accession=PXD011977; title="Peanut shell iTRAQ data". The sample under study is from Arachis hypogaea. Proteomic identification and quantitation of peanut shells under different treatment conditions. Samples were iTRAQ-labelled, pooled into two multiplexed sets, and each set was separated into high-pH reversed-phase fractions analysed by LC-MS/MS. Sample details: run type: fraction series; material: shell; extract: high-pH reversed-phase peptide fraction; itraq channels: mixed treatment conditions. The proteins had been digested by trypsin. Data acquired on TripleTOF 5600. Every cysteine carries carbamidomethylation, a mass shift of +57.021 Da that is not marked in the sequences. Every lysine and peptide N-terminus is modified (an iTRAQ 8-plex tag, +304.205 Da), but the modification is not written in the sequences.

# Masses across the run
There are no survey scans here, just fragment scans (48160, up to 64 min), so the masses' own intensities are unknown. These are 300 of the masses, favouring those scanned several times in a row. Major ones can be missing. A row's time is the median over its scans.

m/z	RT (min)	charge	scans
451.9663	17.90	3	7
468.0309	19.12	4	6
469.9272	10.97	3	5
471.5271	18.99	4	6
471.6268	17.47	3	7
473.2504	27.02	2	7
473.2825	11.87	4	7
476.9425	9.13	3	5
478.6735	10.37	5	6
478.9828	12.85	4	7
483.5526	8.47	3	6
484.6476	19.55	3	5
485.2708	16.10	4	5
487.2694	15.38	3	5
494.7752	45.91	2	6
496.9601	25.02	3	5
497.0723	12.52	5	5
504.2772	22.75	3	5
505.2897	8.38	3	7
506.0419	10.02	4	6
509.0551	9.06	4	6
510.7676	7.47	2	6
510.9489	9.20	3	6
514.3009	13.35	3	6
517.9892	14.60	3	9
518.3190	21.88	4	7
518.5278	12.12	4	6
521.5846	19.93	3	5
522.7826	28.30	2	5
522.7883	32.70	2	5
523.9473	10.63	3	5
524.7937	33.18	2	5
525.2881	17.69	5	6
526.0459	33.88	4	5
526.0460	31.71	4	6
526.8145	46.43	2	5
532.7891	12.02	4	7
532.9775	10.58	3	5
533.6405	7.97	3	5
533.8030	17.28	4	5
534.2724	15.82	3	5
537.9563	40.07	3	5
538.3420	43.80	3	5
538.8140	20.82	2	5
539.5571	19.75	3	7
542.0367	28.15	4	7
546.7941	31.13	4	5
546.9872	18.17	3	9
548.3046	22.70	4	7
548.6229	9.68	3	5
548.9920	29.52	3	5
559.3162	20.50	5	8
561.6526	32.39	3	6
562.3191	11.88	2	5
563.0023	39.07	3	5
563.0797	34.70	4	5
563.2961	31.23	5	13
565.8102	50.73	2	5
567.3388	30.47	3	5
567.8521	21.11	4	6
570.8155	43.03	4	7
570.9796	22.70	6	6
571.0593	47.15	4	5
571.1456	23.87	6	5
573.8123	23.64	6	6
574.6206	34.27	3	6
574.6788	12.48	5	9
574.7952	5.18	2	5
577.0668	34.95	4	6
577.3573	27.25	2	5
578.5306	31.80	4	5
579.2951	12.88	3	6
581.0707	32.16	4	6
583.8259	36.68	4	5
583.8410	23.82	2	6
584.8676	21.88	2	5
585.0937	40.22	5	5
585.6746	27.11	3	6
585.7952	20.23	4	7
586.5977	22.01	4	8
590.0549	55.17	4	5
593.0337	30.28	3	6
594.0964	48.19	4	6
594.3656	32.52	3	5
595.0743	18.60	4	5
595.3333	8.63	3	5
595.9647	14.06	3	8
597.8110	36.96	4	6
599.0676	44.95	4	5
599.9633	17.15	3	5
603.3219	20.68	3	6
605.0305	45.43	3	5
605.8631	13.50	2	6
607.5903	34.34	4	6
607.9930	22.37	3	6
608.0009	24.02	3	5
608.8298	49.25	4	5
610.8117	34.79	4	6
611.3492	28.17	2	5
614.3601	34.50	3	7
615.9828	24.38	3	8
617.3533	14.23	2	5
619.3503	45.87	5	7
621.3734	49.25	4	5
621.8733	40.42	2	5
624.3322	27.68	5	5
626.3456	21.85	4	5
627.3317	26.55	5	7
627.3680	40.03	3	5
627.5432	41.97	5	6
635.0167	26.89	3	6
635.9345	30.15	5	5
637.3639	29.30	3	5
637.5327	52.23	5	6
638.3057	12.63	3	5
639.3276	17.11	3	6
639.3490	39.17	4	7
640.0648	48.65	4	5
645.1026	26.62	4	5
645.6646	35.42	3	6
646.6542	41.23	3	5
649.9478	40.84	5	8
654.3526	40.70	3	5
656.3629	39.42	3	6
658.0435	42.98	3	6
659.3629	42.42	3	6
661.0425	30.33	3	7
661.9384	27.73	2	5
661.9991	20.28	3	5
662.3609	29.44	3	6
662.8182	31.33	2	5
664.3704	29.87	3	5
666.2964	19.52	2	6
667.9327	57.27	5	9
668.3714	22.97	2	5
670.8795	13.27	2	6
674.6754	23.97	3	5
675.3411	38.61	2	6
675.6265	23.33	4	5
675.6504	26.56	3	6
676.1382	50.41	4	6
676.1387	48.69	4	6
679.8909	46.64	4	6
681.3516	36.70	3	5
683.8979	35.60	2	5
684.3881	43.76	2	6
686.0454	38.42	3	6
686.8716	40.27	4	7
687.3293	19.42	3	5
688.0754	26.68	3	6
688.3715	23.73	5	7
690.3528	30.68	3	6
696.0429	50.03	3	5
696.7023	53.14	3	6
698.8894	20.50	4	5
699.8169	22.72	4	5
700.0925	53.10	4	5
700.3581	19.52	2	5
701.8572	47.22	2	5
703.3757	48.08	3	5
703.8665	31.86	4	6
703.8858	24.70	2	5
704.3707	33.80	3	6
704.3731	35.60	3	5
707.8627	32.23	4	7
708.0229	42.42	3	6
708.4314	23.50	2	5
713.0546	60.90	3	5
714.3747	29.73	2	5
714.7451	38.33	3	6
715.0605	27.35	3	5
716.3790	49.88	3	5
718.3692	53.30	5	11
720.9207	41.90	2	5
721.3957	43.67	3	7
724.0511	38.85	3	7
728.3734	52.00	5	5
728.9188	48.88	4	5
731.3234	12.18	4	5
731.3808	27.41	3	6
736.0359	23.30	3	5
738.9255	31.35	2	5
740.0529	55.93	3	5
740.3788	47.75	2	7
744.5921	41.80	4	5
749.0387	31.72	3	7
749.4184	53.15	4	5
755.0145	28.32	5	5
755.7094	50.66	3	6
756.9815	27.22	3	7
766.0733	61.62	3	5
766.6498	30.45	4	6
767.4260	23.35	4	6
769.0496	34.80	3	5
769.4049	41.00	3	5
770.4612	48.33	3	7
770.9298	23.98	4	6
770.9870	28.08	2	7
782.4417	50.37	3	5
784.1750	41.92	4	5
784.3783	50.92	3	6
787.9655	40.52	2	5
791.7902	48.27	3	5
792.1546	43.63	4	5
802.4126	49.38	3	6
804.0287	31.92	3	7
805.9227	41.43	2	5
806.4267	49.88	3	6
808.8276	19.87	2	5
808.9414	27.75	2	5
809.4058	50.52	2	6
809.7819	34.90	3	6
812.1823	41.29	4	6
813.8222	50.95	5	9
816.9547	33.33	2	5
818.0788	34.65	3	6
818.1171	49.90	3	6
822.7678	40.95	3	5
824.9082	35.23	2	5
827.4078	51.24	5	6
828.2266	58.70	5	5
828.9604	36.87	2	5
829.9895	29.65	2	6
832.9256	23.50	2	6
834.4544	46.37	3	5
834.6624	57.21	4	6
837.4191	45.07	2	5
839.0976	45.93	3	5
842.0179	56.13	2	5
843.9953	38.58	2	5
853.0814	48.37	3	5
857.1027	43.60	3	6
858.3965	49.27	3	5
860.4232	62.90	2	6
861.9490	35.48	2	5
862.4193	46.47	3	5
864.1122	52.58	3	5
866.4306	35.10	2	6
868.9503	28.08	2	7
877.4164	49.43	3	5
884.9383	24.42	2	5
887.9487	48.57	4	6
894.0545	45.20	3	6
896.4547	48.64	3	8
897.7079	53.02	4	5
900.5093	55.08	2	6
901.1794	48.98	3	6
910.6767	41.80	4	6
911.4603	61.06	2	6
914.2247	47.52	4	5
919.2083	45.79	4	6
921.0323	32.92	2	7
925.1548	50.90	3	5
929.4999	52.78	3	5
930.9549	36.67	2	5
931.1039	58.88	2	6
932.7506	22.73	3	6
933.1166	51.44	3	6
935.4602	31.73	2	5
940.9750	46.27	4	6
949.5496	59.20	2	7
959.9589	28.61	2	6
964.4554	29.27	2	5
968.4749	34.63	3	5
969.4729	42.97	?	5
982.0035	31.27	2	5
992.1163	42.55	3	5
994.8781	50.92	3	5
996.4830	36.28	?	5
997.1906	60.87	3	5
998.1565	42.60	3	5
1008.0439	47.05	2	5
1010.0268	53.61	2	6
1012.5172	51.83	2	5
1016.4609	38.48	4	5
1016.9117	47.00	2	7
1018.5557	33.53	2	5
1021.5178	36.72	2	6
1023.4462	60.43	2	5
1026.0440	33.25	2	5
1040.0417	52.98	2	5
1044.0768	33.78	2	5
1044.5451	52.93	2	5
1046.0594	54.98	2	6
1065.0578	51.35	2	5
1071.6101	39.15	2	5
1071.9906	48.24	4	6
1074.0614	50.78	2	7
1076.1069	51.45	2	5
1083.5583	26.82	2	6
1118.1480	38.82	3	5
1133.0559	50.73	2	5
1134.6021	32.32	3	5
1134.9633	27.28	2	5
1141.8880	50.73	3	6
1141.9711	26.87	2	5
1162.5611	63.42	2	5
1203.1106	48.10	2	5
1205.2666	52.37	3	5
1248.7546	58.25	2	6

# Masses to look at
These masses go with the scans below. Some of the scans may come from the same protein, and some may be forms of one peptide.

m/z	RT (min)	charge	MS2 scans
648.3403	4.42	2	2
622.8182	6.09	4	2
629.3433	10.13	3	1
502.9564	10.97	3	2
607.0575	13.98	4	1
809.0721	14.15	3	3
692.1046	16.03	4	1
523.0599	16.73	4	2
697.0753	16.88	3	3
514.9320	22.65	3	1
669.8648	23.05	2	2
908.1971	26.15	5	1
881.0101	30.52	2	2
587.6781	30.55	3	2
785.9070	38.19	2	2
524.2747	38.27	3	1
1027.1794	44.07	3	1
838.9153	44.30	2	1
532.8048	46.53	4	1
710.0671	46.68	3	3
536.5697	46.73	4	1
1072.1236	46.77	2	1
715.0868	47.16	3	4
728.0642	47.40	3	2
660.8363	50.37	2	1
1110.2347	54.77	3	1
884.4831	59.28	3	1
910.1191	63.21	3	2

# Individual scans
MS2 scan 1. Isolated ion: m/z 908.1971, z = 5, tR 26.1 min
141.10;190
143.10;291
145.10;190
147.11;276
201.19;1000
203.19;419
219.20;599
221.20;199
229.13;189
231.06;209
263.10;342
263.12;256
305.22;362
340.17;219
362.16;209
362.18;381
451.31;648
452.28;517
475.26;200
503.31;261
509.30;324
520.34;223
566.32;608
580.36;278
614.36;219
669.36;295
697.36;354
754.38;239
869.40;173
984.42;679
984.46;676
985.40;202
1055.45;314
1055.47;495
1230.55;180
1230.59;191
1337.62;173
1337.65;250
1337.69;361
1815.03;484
What it could be:
* FGGMGDDAMGDFDDDDDDEQEVSKPGGQETSTEK (90%)
Identified fragments: {"y1": 451.31, "b1": 452.28, "b2": 509.30, "b3": 566.32, "y2": 580.36, "y10++": 669.36, "b4": 697.36, "b5": 754.38, "b6": 869.40, "b7": 984.42, "b8": 1055.47, "y10": 1337.69}

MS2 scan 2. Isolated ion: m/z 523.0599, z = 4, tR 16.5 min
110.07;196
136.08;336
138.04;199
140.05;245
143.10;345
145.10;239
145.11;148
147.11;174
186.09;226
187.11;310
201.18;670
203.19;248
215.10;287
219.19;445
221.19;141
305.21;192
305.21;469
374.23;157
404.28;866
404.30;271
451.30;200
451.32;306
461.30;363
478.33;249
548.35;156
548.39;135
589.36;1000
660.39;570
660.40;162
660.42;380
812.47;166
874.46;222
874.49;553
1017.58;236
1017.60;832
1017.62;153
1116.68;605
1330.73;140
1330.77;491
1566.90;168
What it could be:
* VGQAVDVVGQAGRPK (99%)
Identified fragments: {"tag ion": 305.21, "b1": 404.28, "y1": 451.32, "b2": 461.30, "b3": 589.36, "b4": 660.40, "b6": 874.49, "y7": 1017.60, "y8": 1116.68, "y10": 1330.77}

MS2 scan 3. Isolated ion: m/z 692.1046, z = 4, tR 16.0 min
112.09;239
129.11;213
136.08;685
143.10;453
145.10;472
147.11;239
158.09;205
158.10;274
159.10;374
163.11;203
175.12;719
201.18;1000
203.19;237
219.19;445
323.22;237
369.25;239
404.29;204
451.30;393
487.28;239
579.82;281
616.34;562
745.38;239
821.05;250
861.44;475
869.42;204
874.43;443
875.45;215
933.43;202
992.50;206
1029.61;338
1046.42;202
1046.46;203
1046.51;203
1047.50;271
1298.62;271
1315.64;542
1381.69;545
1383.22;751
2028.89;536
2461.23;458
What it could be:
* KYEEYELRGDEEEQIAR (99%)
Identified fragments: {"immonium R": 129.11, "immonium Y": 136.08, "y1": 175.12, "b1++": 369.25, "b4++": 579.82, "y5": 616.34, "y6": 745.38, "y7": 874.43, "y15++": 933.43, "b3": 1029.61, "y9": 1046.46, "y11-NH3": 1298.62, "y11": 1315.64, "y16": 2028.89}

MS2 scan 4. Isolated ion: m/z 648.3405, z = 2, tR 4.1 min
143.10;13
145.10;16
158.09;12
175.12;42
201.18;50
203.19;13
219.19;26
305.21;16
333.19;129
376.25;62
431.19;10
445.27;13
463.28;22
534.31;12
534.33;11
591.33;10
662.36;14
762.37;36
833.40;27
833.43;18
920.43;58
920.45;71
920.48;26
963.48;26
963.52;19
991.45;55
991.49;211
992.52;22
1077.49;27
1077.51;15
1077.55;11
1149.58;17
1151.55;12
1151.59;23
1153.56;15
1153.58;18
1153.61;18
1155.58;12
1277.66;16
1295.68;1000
What it could be:
* ASAGASVDSAR (99%)
Identified fragments: {"y1-NH3": 158.09, "y1": 175.12, "y3": 333.19, "b1": 376.25, "y4-NH3": 431.19, "b2-H2O": 445.27, "b2": 463.28, "b3": 534.33, "b4": 591.33, "y8": 762.37, "y9": 833.40, "y10": 920.45, "b8": 963.52}

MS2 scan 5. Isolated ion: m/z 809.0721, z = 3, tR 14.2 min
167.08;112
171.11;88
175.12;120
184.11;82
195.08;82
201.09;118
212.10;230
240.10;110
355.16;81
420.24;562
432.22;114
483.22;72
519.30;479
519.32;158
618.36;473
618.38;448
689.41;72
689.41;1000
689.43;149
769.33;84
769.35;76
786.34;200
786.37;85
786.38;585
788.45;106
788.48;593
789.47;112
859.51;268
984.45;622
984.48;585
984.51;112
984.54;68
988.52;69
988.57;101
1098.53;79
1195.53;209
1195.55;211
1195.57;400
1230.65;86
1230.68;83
What it could be:
* DVVAVAEQNPNPTPQEQER (99%)
Identified fragments: {"internal-VA": 171.11, "y1": 175.12, "internal-NP-CO": 184.11, "internal-AE": 201.09, "internal-NP": 212.10, "internal-PQE": 355.16, "b1": 420.24, "y3": 432.22, "b2": 519.30, "b3": 618.38, "b4": 689.41, "y6-NH3": 769.35, "y6": 786.37, "b5": 788.48, "b6": 859.51, "y8": 984.48, "b7": 988.57, "y9": 1098.53, "y10": 1195.57, "b9": 1230.65}

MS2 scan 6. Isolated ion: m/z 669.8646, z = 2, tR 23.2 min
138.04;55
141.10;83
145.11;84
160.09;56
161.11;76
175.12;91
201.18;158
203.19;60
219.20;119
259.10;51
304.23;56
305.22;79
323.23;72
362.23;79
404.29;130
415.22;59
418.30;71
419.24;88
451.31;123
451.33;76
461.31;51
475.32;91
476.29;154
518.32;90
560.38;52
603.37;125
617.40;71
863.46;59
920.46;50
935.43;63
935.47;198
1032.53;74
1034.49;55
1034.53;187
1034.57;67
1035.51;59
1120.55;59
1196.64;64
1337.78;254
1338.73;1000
What it could be:
* VNVMDTLSR (99%)
Identified fragments: {"y1": 175.12, "tag ion": 305.22, "b1": 404.29, "y4": 476.29, "b3": 617.40, "b5": 863.46, "y8": 935.47}

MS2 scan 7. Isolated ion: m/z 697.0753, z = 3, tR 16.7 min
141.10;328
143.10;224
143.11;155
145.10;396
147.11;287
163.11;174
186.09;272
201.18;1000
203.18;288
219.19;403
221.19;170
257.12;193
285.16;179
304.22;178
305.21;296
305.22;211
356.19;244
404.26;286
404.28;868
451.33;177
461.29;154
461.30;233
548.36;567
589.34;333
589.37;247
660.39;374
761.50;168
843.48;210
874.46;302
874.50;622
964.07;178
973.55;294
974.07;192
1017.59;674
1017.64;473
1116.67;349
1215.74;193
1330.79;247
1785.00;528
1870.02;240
Same neutral mass as scan 2, at another charge and at about the same time. Recurring here: scan 2's b2, b3, b4, b6, y1, y7, y8 and y10.
What it could be:
* VGQAVDVVGQAGRPK (99%)
Identified fragments: {"internal-GQ": 186.09, "internal-GQA": 257.12, "internal-GQAV": 356.19, "b1": 404.28, "y1": 451.33, "b2": 461.30, "y2": 548.36, "b3": 589.37, "b4": 660.39, "y4": 761.50, "y14++": 843.48, "b6": 874.50, "b7": 973.55, "y7": 1017.59, "y8": 1116.67, "y9": 1215.74, "y10": 1330.79}

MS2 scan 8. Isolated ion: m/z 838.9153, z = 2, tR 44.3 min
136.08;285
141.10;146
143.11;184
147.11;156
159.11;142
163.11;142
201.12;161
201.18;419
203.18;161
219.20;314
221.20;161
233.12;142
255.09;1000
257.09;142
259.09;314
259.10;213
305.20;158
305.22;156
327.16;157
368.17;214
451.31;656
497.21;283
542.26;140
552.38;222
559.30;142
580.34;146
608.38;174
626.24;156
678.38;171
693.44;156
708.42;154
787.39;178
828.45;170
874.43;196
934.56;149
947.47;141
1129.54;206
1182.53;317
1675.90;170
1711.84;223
What it could be: no peptide assigned

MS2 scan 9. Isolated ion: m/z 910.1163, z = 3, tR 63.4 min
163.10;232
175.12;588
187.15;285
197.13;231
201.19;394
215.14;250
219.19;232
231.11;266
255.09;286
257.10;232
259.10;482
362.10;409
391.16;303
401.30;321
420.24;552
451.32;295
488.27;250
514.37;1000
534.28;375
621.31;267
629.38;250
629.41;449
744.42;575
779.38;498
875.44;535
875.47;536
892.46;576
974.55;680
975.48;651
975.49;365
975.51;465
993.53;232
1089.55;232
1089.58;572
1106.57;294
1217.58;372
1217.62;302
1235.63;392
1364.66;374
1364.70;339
What it could be:
* N[+0.9840]NSGTLTLEEFQDVMDDILLR (40%)
* N[+0.9840]NSGTLTIEEFQDVMDDILLR (40%)
* NN[+0.9840]SGTLTLEEFQDVMDDILLR (15%)
Identified fragments under the best match: {"y1": 175.12, "internal-TL": 215.14, "internal-VM": 231.11, "internal-NSG": 259.10, "internal-MDD": 362.10, "internal-FQD": 391.16, "b1": 420.24, "y4": 514.37, "b2": 534.28, "b3": 621.31, "y5": 629.41, "y6": 744.42, "b5": 779.38, "b6-NH3": 875.44, "y7": 875.47, "b6": 892.46, "y8": 974.55, "y16++": 975.49, "b7-H2O": 975.51, "b7": 993.53, "y9": 1089.55, "b8-NH3": 1089.58, "y10": 1217.62, "b9": 1235.63, "b10": 1364.70}

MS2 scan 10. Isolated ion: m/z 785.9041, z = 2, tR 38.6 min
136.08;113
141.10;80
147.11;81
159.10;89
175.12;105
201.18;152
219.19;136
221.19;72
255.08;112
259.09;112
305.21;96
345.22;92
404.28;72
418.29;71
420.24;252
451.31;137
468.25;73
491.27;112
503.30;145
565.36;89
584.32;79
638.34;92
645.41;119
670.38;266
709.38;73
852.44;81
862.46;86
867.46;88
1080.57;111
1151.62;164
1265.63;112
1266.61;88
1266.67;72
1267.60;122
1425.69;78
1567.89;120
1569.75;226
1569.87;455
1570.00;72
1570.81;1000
What it could be:
* DAFAMIN[+0.9840]NTLR (95%)
Identified fragments: {"y1": 175.12, "b1": 420.24, "b2": 491.27, "y4": 503.30, "b3": 638.34, "b4": 709.38, "y7": 862.46, "y9": 1080.57, "b9-H2O": 1265.63, "b9-NH3": 1266.61, "prec": 1570.81}

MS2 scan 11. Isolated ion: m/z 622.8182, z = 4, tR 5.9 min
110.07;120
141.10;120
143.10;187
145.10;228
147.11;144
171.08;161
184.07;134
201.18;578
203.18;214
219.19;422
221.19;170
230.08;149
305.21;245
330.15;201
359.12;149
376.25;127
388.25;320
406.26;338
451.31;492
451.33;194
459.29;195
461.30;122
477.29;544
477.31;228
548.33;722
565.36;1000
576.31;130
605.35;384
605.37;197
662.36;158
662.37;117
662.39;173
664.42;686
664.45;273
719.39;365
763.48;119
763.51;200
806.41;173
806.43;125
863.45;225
What it could be:
* TAAGGGSGSGTSTANDEVVNK (99%)
Identified fragments: {"tag ion": 305.21, "b1": 406.26, "y1": 451.31, "b2-H2O": 459.29, "b2": 477.29, "b3": 548.33, "y2": 565.36, "b4": 605.35, "b5": 662.37, "y3": 664.42, "b6": 719.39, "y4": 763.48, "b7": 806.43, "b8": 863.45}

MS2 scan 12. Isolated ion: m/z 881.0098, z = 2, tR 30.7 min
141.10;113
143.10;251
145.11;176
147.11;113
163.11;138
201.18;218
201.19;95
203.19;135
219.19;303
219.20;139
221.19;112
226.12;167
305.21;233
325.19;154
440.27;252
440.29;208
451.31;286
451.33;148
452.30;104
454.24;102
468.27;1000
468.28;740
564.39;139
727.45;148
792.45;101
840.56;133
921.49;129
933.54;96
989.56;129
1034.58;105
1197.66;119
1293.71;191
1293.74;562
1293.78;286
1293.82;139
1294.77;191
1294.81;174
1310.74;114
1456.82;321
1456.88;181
What it could be:
* YPQVEIYLK (50%)
* YPQVELYLK (50%)
The sequence fits with Ile and with Leu.
Identified fragments under the best match: {"tag ion": 305.21, "y1": 451.31, "b1": 468.28, "y3": 727.45, "b4": 792.45, "y4": 840.56, "b5": 921.49, "b6": 1034.58, "b7": 1197.66, "b8-NH3": 1293.71, "y8": 1293.78, "b8": 1310.74}

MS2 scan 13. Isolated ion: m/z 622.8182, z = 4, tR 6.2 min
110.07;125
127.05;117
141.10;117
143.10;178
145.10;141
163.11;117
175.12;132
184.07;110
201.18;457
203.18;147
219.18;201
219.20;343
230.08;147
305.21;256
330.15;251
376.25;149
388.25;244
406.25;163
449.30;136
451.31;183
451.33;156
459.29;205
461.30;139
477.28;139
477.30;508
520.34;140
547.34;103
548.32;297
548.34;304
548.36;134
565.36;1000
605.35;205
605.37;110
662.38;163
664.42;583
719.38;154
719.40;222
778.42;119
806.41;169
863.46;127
Same precursor as scan 11 and at about the same time. Recurring here: scan 11's b2, b3, b4, b5, b6, b8, y2 and y3.
What it could be:
* TAAGGGSGSGTSTANDEVVNK (90%)
Identified fragments: {"internal-ND": 230.08, "tag ion": 305.21, "b1": 406.25, "a2": 449.30, "b2-H2O": 459.29, "b2": 477.30, "a3": 520.34, "b3": 548.34, "y2": 565.36, "b4": 605.35, "b5": 662.38, "y3": 664.42, "b6": 719.40, "b8": 863.46}

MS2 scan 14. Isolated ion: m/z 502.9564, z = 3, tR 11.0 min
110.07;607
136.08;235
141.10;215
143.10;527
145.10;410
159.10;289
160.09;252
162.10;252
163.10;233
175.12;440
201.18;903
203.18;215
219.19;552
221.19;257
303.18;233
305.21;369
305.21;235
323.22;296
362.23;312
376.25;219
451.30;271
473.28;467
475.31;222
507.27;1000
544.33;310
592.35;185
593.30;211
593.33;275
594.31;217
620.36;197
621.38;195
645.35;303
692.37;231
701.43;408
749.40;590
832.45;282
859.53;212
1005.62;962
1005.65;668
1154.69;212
What it could be:
* GSSGVGLTAAVQR (90%)
Identified fragments: {"y1": 175.12, "y2": 303.18, "tag ion": 305.21, "b1": 362.23, "y4": 473.28, "y5": 544.33, "y6": 645.35, "b5": 692.37, "b6": 749.40}

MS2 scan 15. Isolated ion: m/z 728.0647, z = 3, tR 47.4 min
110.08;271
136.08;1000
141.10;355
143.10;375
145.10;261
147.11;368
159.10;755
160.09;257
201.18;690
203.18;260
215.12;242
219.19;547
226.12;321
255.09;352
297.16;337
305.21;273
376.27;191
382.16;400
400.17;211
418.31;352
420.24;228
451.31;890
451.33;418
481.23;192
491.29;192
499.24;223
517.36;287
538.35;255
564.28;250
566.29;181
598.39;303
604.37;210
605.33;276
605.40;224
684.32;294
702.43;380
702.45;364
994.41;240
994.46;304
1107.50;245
What it could be:
* N[+0.9840]SGWEDLIFIPPGK (30%)
Identified fragments: {"immonium W": 159.10, "b1": 420.24, "y7++": 538.35, "y3": 605.40, "y4": 702.45, "b6": 994.46, "b7": 1107.50}

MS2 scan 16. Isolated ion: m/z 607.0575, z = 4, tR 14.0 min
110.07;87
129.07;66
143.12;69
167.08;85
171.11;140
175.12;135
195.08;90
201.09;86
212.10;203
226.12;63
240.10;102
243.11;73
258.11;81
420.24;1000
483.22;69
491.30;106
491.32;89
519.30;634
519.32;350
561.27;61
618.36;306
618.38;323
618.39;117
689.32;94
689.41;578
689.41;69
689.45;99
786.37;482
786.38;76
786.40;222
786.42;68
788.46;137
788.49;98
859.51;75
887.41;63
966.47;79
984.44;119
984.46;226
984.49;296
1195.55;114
Same neutral mass as scan 5, in a different charge state and at about the same time. The peaks in common include that scan's b3, b4, b5, b6, y1, y6, y8 and y10.
What it could be:
* DVVAVAEQNPNPTPQEQER (99%)
Identified fragments: {"y1": 175.12, "internal-AE": 201.09, "internal-PQ": 226.12, "internal-QN": 243.11, "b1": 420.24, "a2": 491.32, "b2": 519.32, "y4": 561.27, "b3": 618.38, "y5": 689.32, "b4": 689.41, "y6": 786.37, "b5": 788.49, "b6": 859.51, "y7": 887.41, "y8-H2O": 966.47, "y8": 984.46, "y10": 1195.55}

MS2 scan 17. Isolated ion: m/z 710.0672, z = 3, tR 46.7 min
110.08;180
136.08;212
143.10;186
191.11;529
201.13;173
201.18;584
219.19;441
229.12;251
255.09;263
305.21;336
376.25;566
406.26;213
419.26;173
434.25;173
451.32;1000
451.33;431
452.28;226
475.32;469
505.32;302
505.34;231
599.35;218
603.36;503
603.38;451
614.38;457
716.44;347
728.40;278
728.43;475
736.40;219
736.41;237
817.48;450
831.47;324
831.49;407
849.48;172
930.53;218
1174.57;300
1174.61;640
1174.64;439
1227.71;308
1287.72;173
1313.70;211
What it could be:
* AVQIDLDDLINYK (99%)
Identified fragments: {"immonium Y": 136.08, "b1": 376.25, "y1": 451.32, "b2": 475.32, "b3": 603.38, "y2": 614.38, "y3": 728.43, "b5": 831.49, "b8": 1174.64, "b9": 1287.72}

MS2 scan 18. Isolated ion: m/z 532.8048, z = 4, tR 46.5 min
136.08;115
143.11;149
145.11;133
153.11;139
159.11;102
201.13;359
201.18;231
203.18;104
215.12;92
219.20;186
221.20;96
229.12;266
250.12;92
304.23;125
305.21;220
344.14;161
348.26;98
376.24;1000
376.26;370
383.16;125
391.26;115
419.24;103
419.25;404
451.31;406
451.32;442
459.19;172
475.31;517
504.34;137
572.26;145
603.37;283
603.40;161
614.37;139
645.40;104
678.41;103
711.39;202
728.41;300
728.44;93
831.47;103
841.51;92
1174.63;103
The same neutral mass as scan 17, in a different charge state and at about the same time. Shared peaks include scan 17's b1, b2, b8, y1 and y2.
What it could be:
* AVQIDLDDLINYK (99%)
Identified fragments: {"tag ion": 305.21, "internal-DLD": 344.14, "a1": 348.26, "b1": 376.24, "y1": 451.32, "b2": 475.31, "b3": 603.37, "y2": 614.37, "y3-NH3": 711.39, "y3": 728.41, "b5": 831.47, "y4": 841.51, "b8": 1174.63}

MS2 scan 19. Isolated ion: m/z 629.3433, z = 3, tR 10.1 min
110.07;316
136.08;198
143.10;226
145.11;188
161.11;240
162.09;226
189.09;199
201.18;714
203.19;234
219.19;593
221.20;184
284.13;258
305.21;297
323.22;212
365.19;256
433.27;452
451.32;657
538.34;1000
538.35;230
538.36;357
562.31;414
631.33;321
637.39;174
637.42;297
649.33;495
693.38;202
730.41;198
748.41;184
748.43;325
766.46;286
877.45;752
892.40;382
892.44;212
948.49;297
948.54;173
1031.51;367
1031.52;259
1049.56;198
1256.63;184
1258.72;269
What it could be:
* QESVEATAEVSK (99%)
Identified fragments: {"b1": 433.27, "y1": 451.32, "y2": 538.35, "b2": 562.31, "b3-H2O": 631.33, "y3": 637.42, "b3": 649.33, "b4-H2O": 730.41, "b4": 748.41, "y4": 766.46, "b5": 877.45, "b6": 948.49, "b7-H2O": 1031.52, "b7": 1049.56}

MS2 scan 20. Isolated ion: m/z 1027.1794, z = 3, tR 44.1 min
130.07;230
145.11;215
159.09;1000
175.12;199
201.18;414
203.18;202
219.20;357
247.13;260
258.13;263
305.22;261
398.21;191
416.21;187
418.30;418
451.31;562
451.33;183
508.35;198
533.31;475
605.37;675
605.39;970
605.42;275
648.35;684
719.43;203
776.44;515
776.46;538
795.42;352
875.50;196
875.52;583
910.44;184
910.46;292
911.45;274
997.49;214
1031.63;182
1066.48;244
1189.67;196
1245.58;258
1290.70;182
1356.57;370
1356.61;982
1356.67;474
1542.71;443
What it could be:
* LDDFDSSSGQWFVTTGGVVGNPGK picked at isotope +1 (99%)
Identified fragments: {"immonium W": 159.09, "b1": 418.30, "y1": 451.31, "y2": 508.35, "y3": 605.39, "b3": 648.35, "y4": 719.43, "y5": 776.46, "b4": 795.42, "y6": 875.52, "b5": 910.44, "b5 isotope": 911.45, "b6": 997.49, "y8": 1031.63, "b7-H2O": 1066.48, "y10": 1189.67, "b10": 1356.61, "b11": 1542.71}

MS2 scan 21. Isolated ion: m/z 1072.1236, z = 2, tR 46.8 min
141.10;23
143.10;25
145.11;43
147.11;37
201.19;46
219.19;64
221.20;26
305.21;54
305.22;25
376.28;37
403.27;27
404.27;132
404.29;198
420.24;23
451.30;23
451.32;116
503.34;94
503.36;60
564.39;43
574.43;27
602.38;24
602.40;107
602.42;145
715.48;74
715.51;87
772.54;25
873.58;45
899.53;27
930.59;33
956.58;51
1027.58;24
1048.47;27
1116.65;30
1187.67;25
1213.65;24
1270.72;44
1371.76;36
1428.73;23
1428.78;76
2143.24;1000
What it could be:
* VVVLGTGWAGTSFLK (99%)
Identified fragments: {"a1": 376.28, "b1": 404.29, "y1": 451.32, "b2": 503.34, "a3": 574.43, "b3": 602.42, "b4": 715.51, "b5": 772.54, "b6": 873.58, "b7": 930.59, "y6": 956.58, "y9": 1270.72, "y10": 1371.76, "y11": 1428.78}

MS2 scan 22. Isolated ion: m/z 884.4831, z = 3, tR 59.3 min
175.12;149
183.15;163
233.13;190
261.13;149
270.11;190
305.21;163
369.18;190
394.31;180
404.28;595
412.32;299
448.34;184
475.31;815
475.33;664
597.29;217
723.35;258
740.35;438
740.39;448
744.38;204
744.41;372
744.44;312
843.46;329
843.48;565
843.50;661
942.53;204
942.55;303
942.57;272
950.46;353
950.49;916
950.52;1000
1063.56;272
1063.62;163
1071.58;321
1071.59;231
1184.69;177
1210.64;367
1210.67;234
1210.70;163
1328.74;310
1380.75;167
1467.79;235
What it could be:
* VAPGDVVELSGIFLPIPYTGFR (99%)
Identified fragments: {"y1": 175.12, "tag ion": 305.21, "b1": 404.28, "b2": 475.31, "y6-NH3": 723.35, "b5": 744.41, "b6": 843.48, "b7": 942.55, "y8": 950.52, "b8": 1071.59, "b9": 1184.69, "y10": 1210.67, "b11": 1328.74, "y12": 1380.75, "y13": 1467.79}

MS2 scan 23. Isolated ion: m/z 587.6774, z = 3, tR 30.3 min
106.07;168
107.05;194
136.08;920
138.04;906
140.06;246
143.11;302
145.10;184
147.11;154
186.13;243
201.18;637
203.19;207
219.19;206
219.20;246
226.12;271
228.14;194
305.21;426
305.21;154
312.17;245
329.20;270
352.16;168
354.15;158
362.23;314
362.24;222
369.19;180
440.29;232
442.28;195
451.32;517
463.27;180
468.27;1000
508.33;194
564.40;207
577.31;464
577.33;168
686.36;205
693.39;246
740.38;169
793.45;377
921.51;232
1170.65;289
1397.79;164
What it could be:
* YPQVEIYLK (50%)
* YPQVELYLK (50%)
The sequence fits with Ile and with Leu.
Identified fragments under the best match: {"immonium Y": 136.08, "tag ion": 305.21, "a1": 440.29, "y1": 451.32, "b1": 468.27, "y2": 564.40, "b3": 693.39, "b5": 921.51}

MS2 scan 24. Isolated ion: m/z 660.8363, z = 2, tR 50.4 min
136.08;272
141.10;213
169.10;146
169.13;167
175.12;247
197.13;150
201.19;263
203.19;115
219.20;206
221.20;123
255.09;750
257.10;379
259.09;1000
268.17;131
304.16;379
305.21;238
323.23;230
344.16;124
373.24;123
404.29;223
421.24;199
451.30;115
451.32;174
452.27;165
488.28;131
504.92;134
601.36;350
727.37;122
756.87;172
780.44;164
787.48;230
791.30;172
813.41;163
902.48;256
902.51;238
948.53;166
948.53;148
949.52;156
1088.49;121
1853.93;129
What it could be:
* FSLYSDER (90%)
Identified fragments: {"immonium Y": 136.08, "y1": 175.12, "y2": 304.16, "tag ion": 305.21, "b1": 452.27, "b5": 902.48}

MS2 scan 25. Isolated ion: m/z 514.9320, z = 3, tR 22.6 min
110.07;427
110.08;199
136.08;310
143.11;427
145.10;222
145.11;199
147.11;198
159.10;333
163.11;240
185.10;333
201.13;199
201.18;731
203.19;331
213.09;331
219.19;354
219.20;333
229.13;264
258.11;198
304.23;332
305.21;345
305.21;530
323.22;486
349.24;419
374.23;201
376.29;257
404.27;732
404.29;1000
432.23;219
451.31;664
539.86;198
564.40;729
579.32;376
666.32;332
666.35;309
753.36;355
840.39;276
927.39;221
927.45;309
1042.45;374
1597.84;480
What it could be:
* VPDSSSSFWAR (99%)
Identified fragments: {"y2-NH3": 229.13, "tag ion": 305.21, "a1": 376.29, "b1": 404.29, "y3": 432.23, "y5": 666.35, "y6": 753.36, "y7": 840.39, "y8": 927.45, "y9": 1042.45}

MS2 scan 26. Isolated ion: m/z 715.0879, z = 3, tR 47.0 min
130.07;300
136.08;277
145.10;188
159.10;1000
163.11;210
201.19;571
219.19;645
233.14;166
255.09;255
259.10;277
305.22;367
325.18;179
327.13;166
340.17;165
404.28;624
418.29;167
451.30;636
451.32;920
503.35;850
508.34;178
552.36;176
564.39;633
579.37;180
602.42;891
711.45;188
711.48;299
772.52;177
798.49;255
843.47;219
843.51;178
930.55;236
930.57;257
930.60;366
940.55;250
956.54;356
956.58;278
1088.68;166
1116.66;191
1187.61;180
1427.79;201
Same neutral mass as scan 21, in a different charge state and at about the same time. The peaks in common include scan 21's b1, b2, b3, b5, b7, y1 and y6.
What it could be:
* VVVLGTGWAGTSFLK (99%)
Identified fragments: {"b1": 404.28, "y1": 451.32, "b2": 503.35, "y2": 564.39, "b3": 602.42, "y3": 711.48, "b5": 772.52, "y4": 798.49, "b7": 930.60, "y6": 956.58, "a8": 1088.68, "b8": 1116.66}

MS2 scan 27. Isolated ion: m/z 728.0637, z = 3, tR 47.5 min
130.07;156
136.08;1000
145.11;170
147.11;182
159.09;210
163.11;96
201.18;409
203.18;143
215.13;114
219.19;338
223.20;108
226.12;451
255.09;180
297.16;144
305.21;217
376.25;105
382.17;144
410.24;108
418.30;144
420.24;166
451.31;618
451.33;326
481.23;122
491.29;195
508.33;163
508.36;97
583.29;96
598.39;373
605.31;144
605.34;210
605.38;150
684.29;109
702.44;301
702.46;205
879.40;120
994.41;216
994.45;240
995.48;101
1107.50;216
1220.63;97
What it could be:
* N[+0.9840]SGWEDLIFIPPGK (65%)
Identified fragments: {"immonium W": 159.09, "tag ion": 305.21, "b1": 420.24, "y1": 451.31, "y4": 702.44, "b5": 879.40, "b6": 994.45, "b8": 1220.63}

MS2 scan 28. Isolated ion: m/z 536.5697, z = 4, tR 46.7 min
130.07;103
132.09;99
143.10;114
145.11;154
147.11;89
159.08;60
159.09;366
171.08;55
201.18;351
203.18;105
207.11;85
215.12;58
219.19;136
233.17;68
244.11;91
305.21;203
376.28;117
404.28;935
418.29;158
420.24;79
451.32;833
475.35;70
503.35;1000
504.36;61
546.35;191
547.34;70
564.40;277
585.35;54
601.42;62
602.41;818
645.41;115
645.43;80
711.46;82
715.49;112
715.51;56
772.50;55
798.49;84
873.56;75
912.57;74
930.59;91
The same neutral mass as scan 26, in a different charge state and at about the same time. Shared peaks include that scan's b1, b2, b3, b7, y1, y2, y3 and y4.
What it could be:
* VVVLGTGWAGTSFLK (99%)
Identified fragments: {"immonium W": 159.09, "tag ion": 305.21, "a1": 376.28, "b1": 404.28, "y1": 451.32, "a2": 475.35, "b2": 503.35, "y2": 564.40, "b3": 602.41, "y3": 711.46, "b4": 715.49, "b5": 772.50, "y4": 798.49, "b6": 873.56, "b7-H2O": 912.57, "b7": 930.59}

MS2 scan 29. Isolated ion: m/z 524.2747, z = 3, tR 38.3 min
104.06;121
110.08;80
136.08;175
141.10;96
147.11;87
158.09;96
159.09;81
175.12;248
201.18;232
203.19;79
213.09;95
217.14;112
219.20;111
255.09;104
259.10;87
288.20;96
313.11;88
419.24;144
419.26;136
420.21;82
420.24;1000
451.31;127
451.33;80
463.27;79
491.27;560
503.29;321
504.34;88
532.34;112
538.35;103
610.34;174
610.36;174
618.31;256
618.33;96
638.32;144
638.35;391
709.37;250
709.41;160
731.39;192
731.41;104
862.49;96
The same neutral mass as scan 10, in a different charge state and at about the same time. Shared peaks include that scan's b1, b2, b3, y1 and y4.
What it could be:
* DAFAMIN[+0.9840]NTLR (98%)
Identified fragments: {"immonium M": 104.06, "y1-NH3": 158.09, "y1": 175.12, "y2": 288.20, "b1": 420.24, "a2": 463.27, "b2": 491.27, "y4": 503.29, "a3": 610.34, "y5": 618.31, "b3": 638.35, "y6": 731.41}

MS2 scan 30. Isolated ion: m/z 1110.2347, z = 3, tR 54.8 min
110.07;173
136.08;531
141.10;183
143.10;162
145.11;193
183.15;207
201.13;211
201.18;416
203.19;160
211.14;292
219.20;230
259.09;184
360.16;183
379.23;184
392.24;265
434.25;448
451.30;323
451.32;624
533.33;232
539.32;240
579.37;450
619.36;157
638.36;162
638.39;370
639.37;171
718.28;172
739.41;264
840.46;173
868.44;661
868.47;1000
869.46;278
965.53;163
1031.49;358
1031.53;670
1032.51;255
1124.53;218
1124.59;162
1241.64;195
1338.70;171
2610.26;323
What it could be:
* EVFESLDLTGYDLNVDLLDVHADK (60%)
Identified fragments: {"immonium H": 110.07, "immonium Y": 136.08, "b1": 434.25, "y1": 451.32, "b2": 533.33, "b7": 1124.59, "b9": 1338.70}

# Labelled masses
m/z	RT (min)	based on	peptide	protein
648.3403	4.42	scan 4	ASAGASVDSAR	26S proteasome non-ATPase regulatory subunit 2 homolog (A0A445E060)
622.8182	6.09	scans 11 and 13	TAAGGGSGSGTSTANDEVVNK	26S proteasome non-ATPase regulatory subunit 2 homolog (A0A445E060)
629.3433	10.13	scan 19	QESVEATAEVSK	26S proteasome non-ATPase regulatory subunit 2 homolog (A0A445E060)
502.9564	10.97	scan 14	GSSGVGLTAAVQR	DNA replication licensing factor MCM7 (A0A445CMT0)
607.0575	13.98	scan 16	DVVAVAEQNPNPTPQEQER	CRAL-TRIO domain-containing protein (A0A445A6E5)
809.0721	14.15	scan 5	DVVAVAEQNPNPTPQEQER	CRAL-TRIO domain-containing protein (A0A445A6E5)
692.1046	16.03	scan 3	KYEEYELRGDEEEQIAR	DNA replication licensing factor MCM7 (A0A445CMT0)
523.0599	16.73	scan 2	VGQAVDVVGQAGRPK	26S proteasome non-ATPase regulatory subunit 2 homolog (A0A445E060)
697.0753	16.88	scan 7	VGQAVDVVGQAGRPK	26S proteasome non-ATPase regulatory subunit 2 homolog (A0A445E060)
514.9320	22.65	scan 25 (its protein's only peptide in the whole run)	VPDSSSSFWAR	HpcH/HpaI aldolase/citrate lyase domain-containing protein (A0A444YV87) (rests on one peptide)
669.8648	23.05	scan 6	VNVMDTLSR	26S proteasome non-ATPase regulatory subunit 2 homolog (A0A445E060)
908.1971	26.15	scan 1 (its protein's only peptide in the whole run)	FGGMGDDAMGDFDDDDDDEQEVSKPGGQETSTEK	Co-chaperone protein p23 (A0A445E5M1) (rests on one peptide)
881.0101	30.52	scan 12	YPQVEIYLK (I or L uncertain)	NADH:ubiquinone reductase (non-electrogenic) (A0A445A5B6)
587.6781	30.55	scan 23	YPQVEIYLK (I or L uncertain)	NADH:ubiquinone reductase (non-electrogenic) (A0A445A5B6)
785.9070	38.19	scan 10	DAFAMIN[+0.9840]NTLR	CRAL-TRIO domain-containing protein (A0A445A6E5)
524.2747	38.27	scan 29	DAFAMIN[+0.9840]NTLR	CRAL-TRIO domain-containing protein (A0A445A6E5)
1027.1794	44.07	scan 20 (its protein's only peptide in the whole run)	LDDFDSSSGQWFVTTGGVVGNPGK picked at isotope +1	Miraculin (A0A444YYM6) (rests on one peptide)
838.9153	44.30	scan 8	unassigned	-
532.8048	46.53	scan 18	AVQIDLDDLINYK	DNA replication licensing factor MCM7 (A0A445CMT0)
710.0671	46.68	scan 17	AVQIDLDDLINYK	DNA replication licensing factor MCM7 (A0A445CMT0)
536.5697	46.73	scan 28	VVVLGTGWAGTSFLK	NADH:ubiquinone reductase (non-electrogenic) (A0A445A5B6)
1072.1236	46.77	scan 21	VVVLGTGWAGTSFLK	NADH:ubiquinone reductase (non-electrogenic) (A0A445A5B6)
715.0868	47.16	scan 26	VVVLGTGWAGTSFLK	NADH:ubiquinone reductase (non-electrogenic) (A0A445A5B6)
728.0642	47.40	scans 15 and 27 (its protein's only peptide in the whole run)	N[+0.9840]SGWEDLIFIPPGK (uncertain)	Protein TIC 22, chloroplastic (A0A445CB82), if the peptide is right (rests on one peptide)
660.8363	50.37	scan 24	FSLYSDER	DNA replication licensing factor MCM7 (A0A445CMT0)
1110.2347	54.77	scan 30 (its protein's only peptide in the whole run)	EVFESLDLTGYDLNVDLLDVHADK (uncertain)	AMP deaminase (A0A444ZJQ7), if the peptide is right (rests on one peptide)
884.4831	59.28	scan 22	VAPGDVVELSGIFLPIPYTGFR	DNA replication licensing factor MCM7 (A0A445CMT0)
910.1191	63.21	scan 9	N[+0.9840]NSGTLTLEEFQDVMDDILLR (site uncertain)	NADH:ubiquinone reductase (non-electrogenic) (A0A445A5B6)

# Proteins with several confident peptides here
- Scans 2, 4, 6, 7, 11, 13 and 19: 5 peptides of 26S proteasome non-ATPase regulatory subunit 2 homolog (Ahy_A03g015199, A0A445E060). These scans cover residues 8-28, 354-364, 573-584, 684-692 and 826-840 of its 889 residues.
- Scans 3, 14, 17, 18, 22 and 24: 5 peptides of DNA replication licensing factor MCM7 (Ahy_A06g027112, A0A445CMT0). These scans cover residues 638-650, 854-875, 898-914, 998-1010 and 1233-1240 of its 1312 residues.
- Scans 5, 10, 16 and 29: 2 peptides of CRAL-TRIO domain-containing protein (Ahy_B03g067310, A0A445A6E5). These scans cover residues 83-101 and 175-185 of its 487 residues.
- Scans 9, 12, 21, 23, 26 and 28: 3 peptides of NADH:ubiquinone reductase (non-electrogenic) (Ahy_B03g066936, A0A445A5B6). These scans cover residues 61-75, 395-415 and 983-991 of its 1145 residues.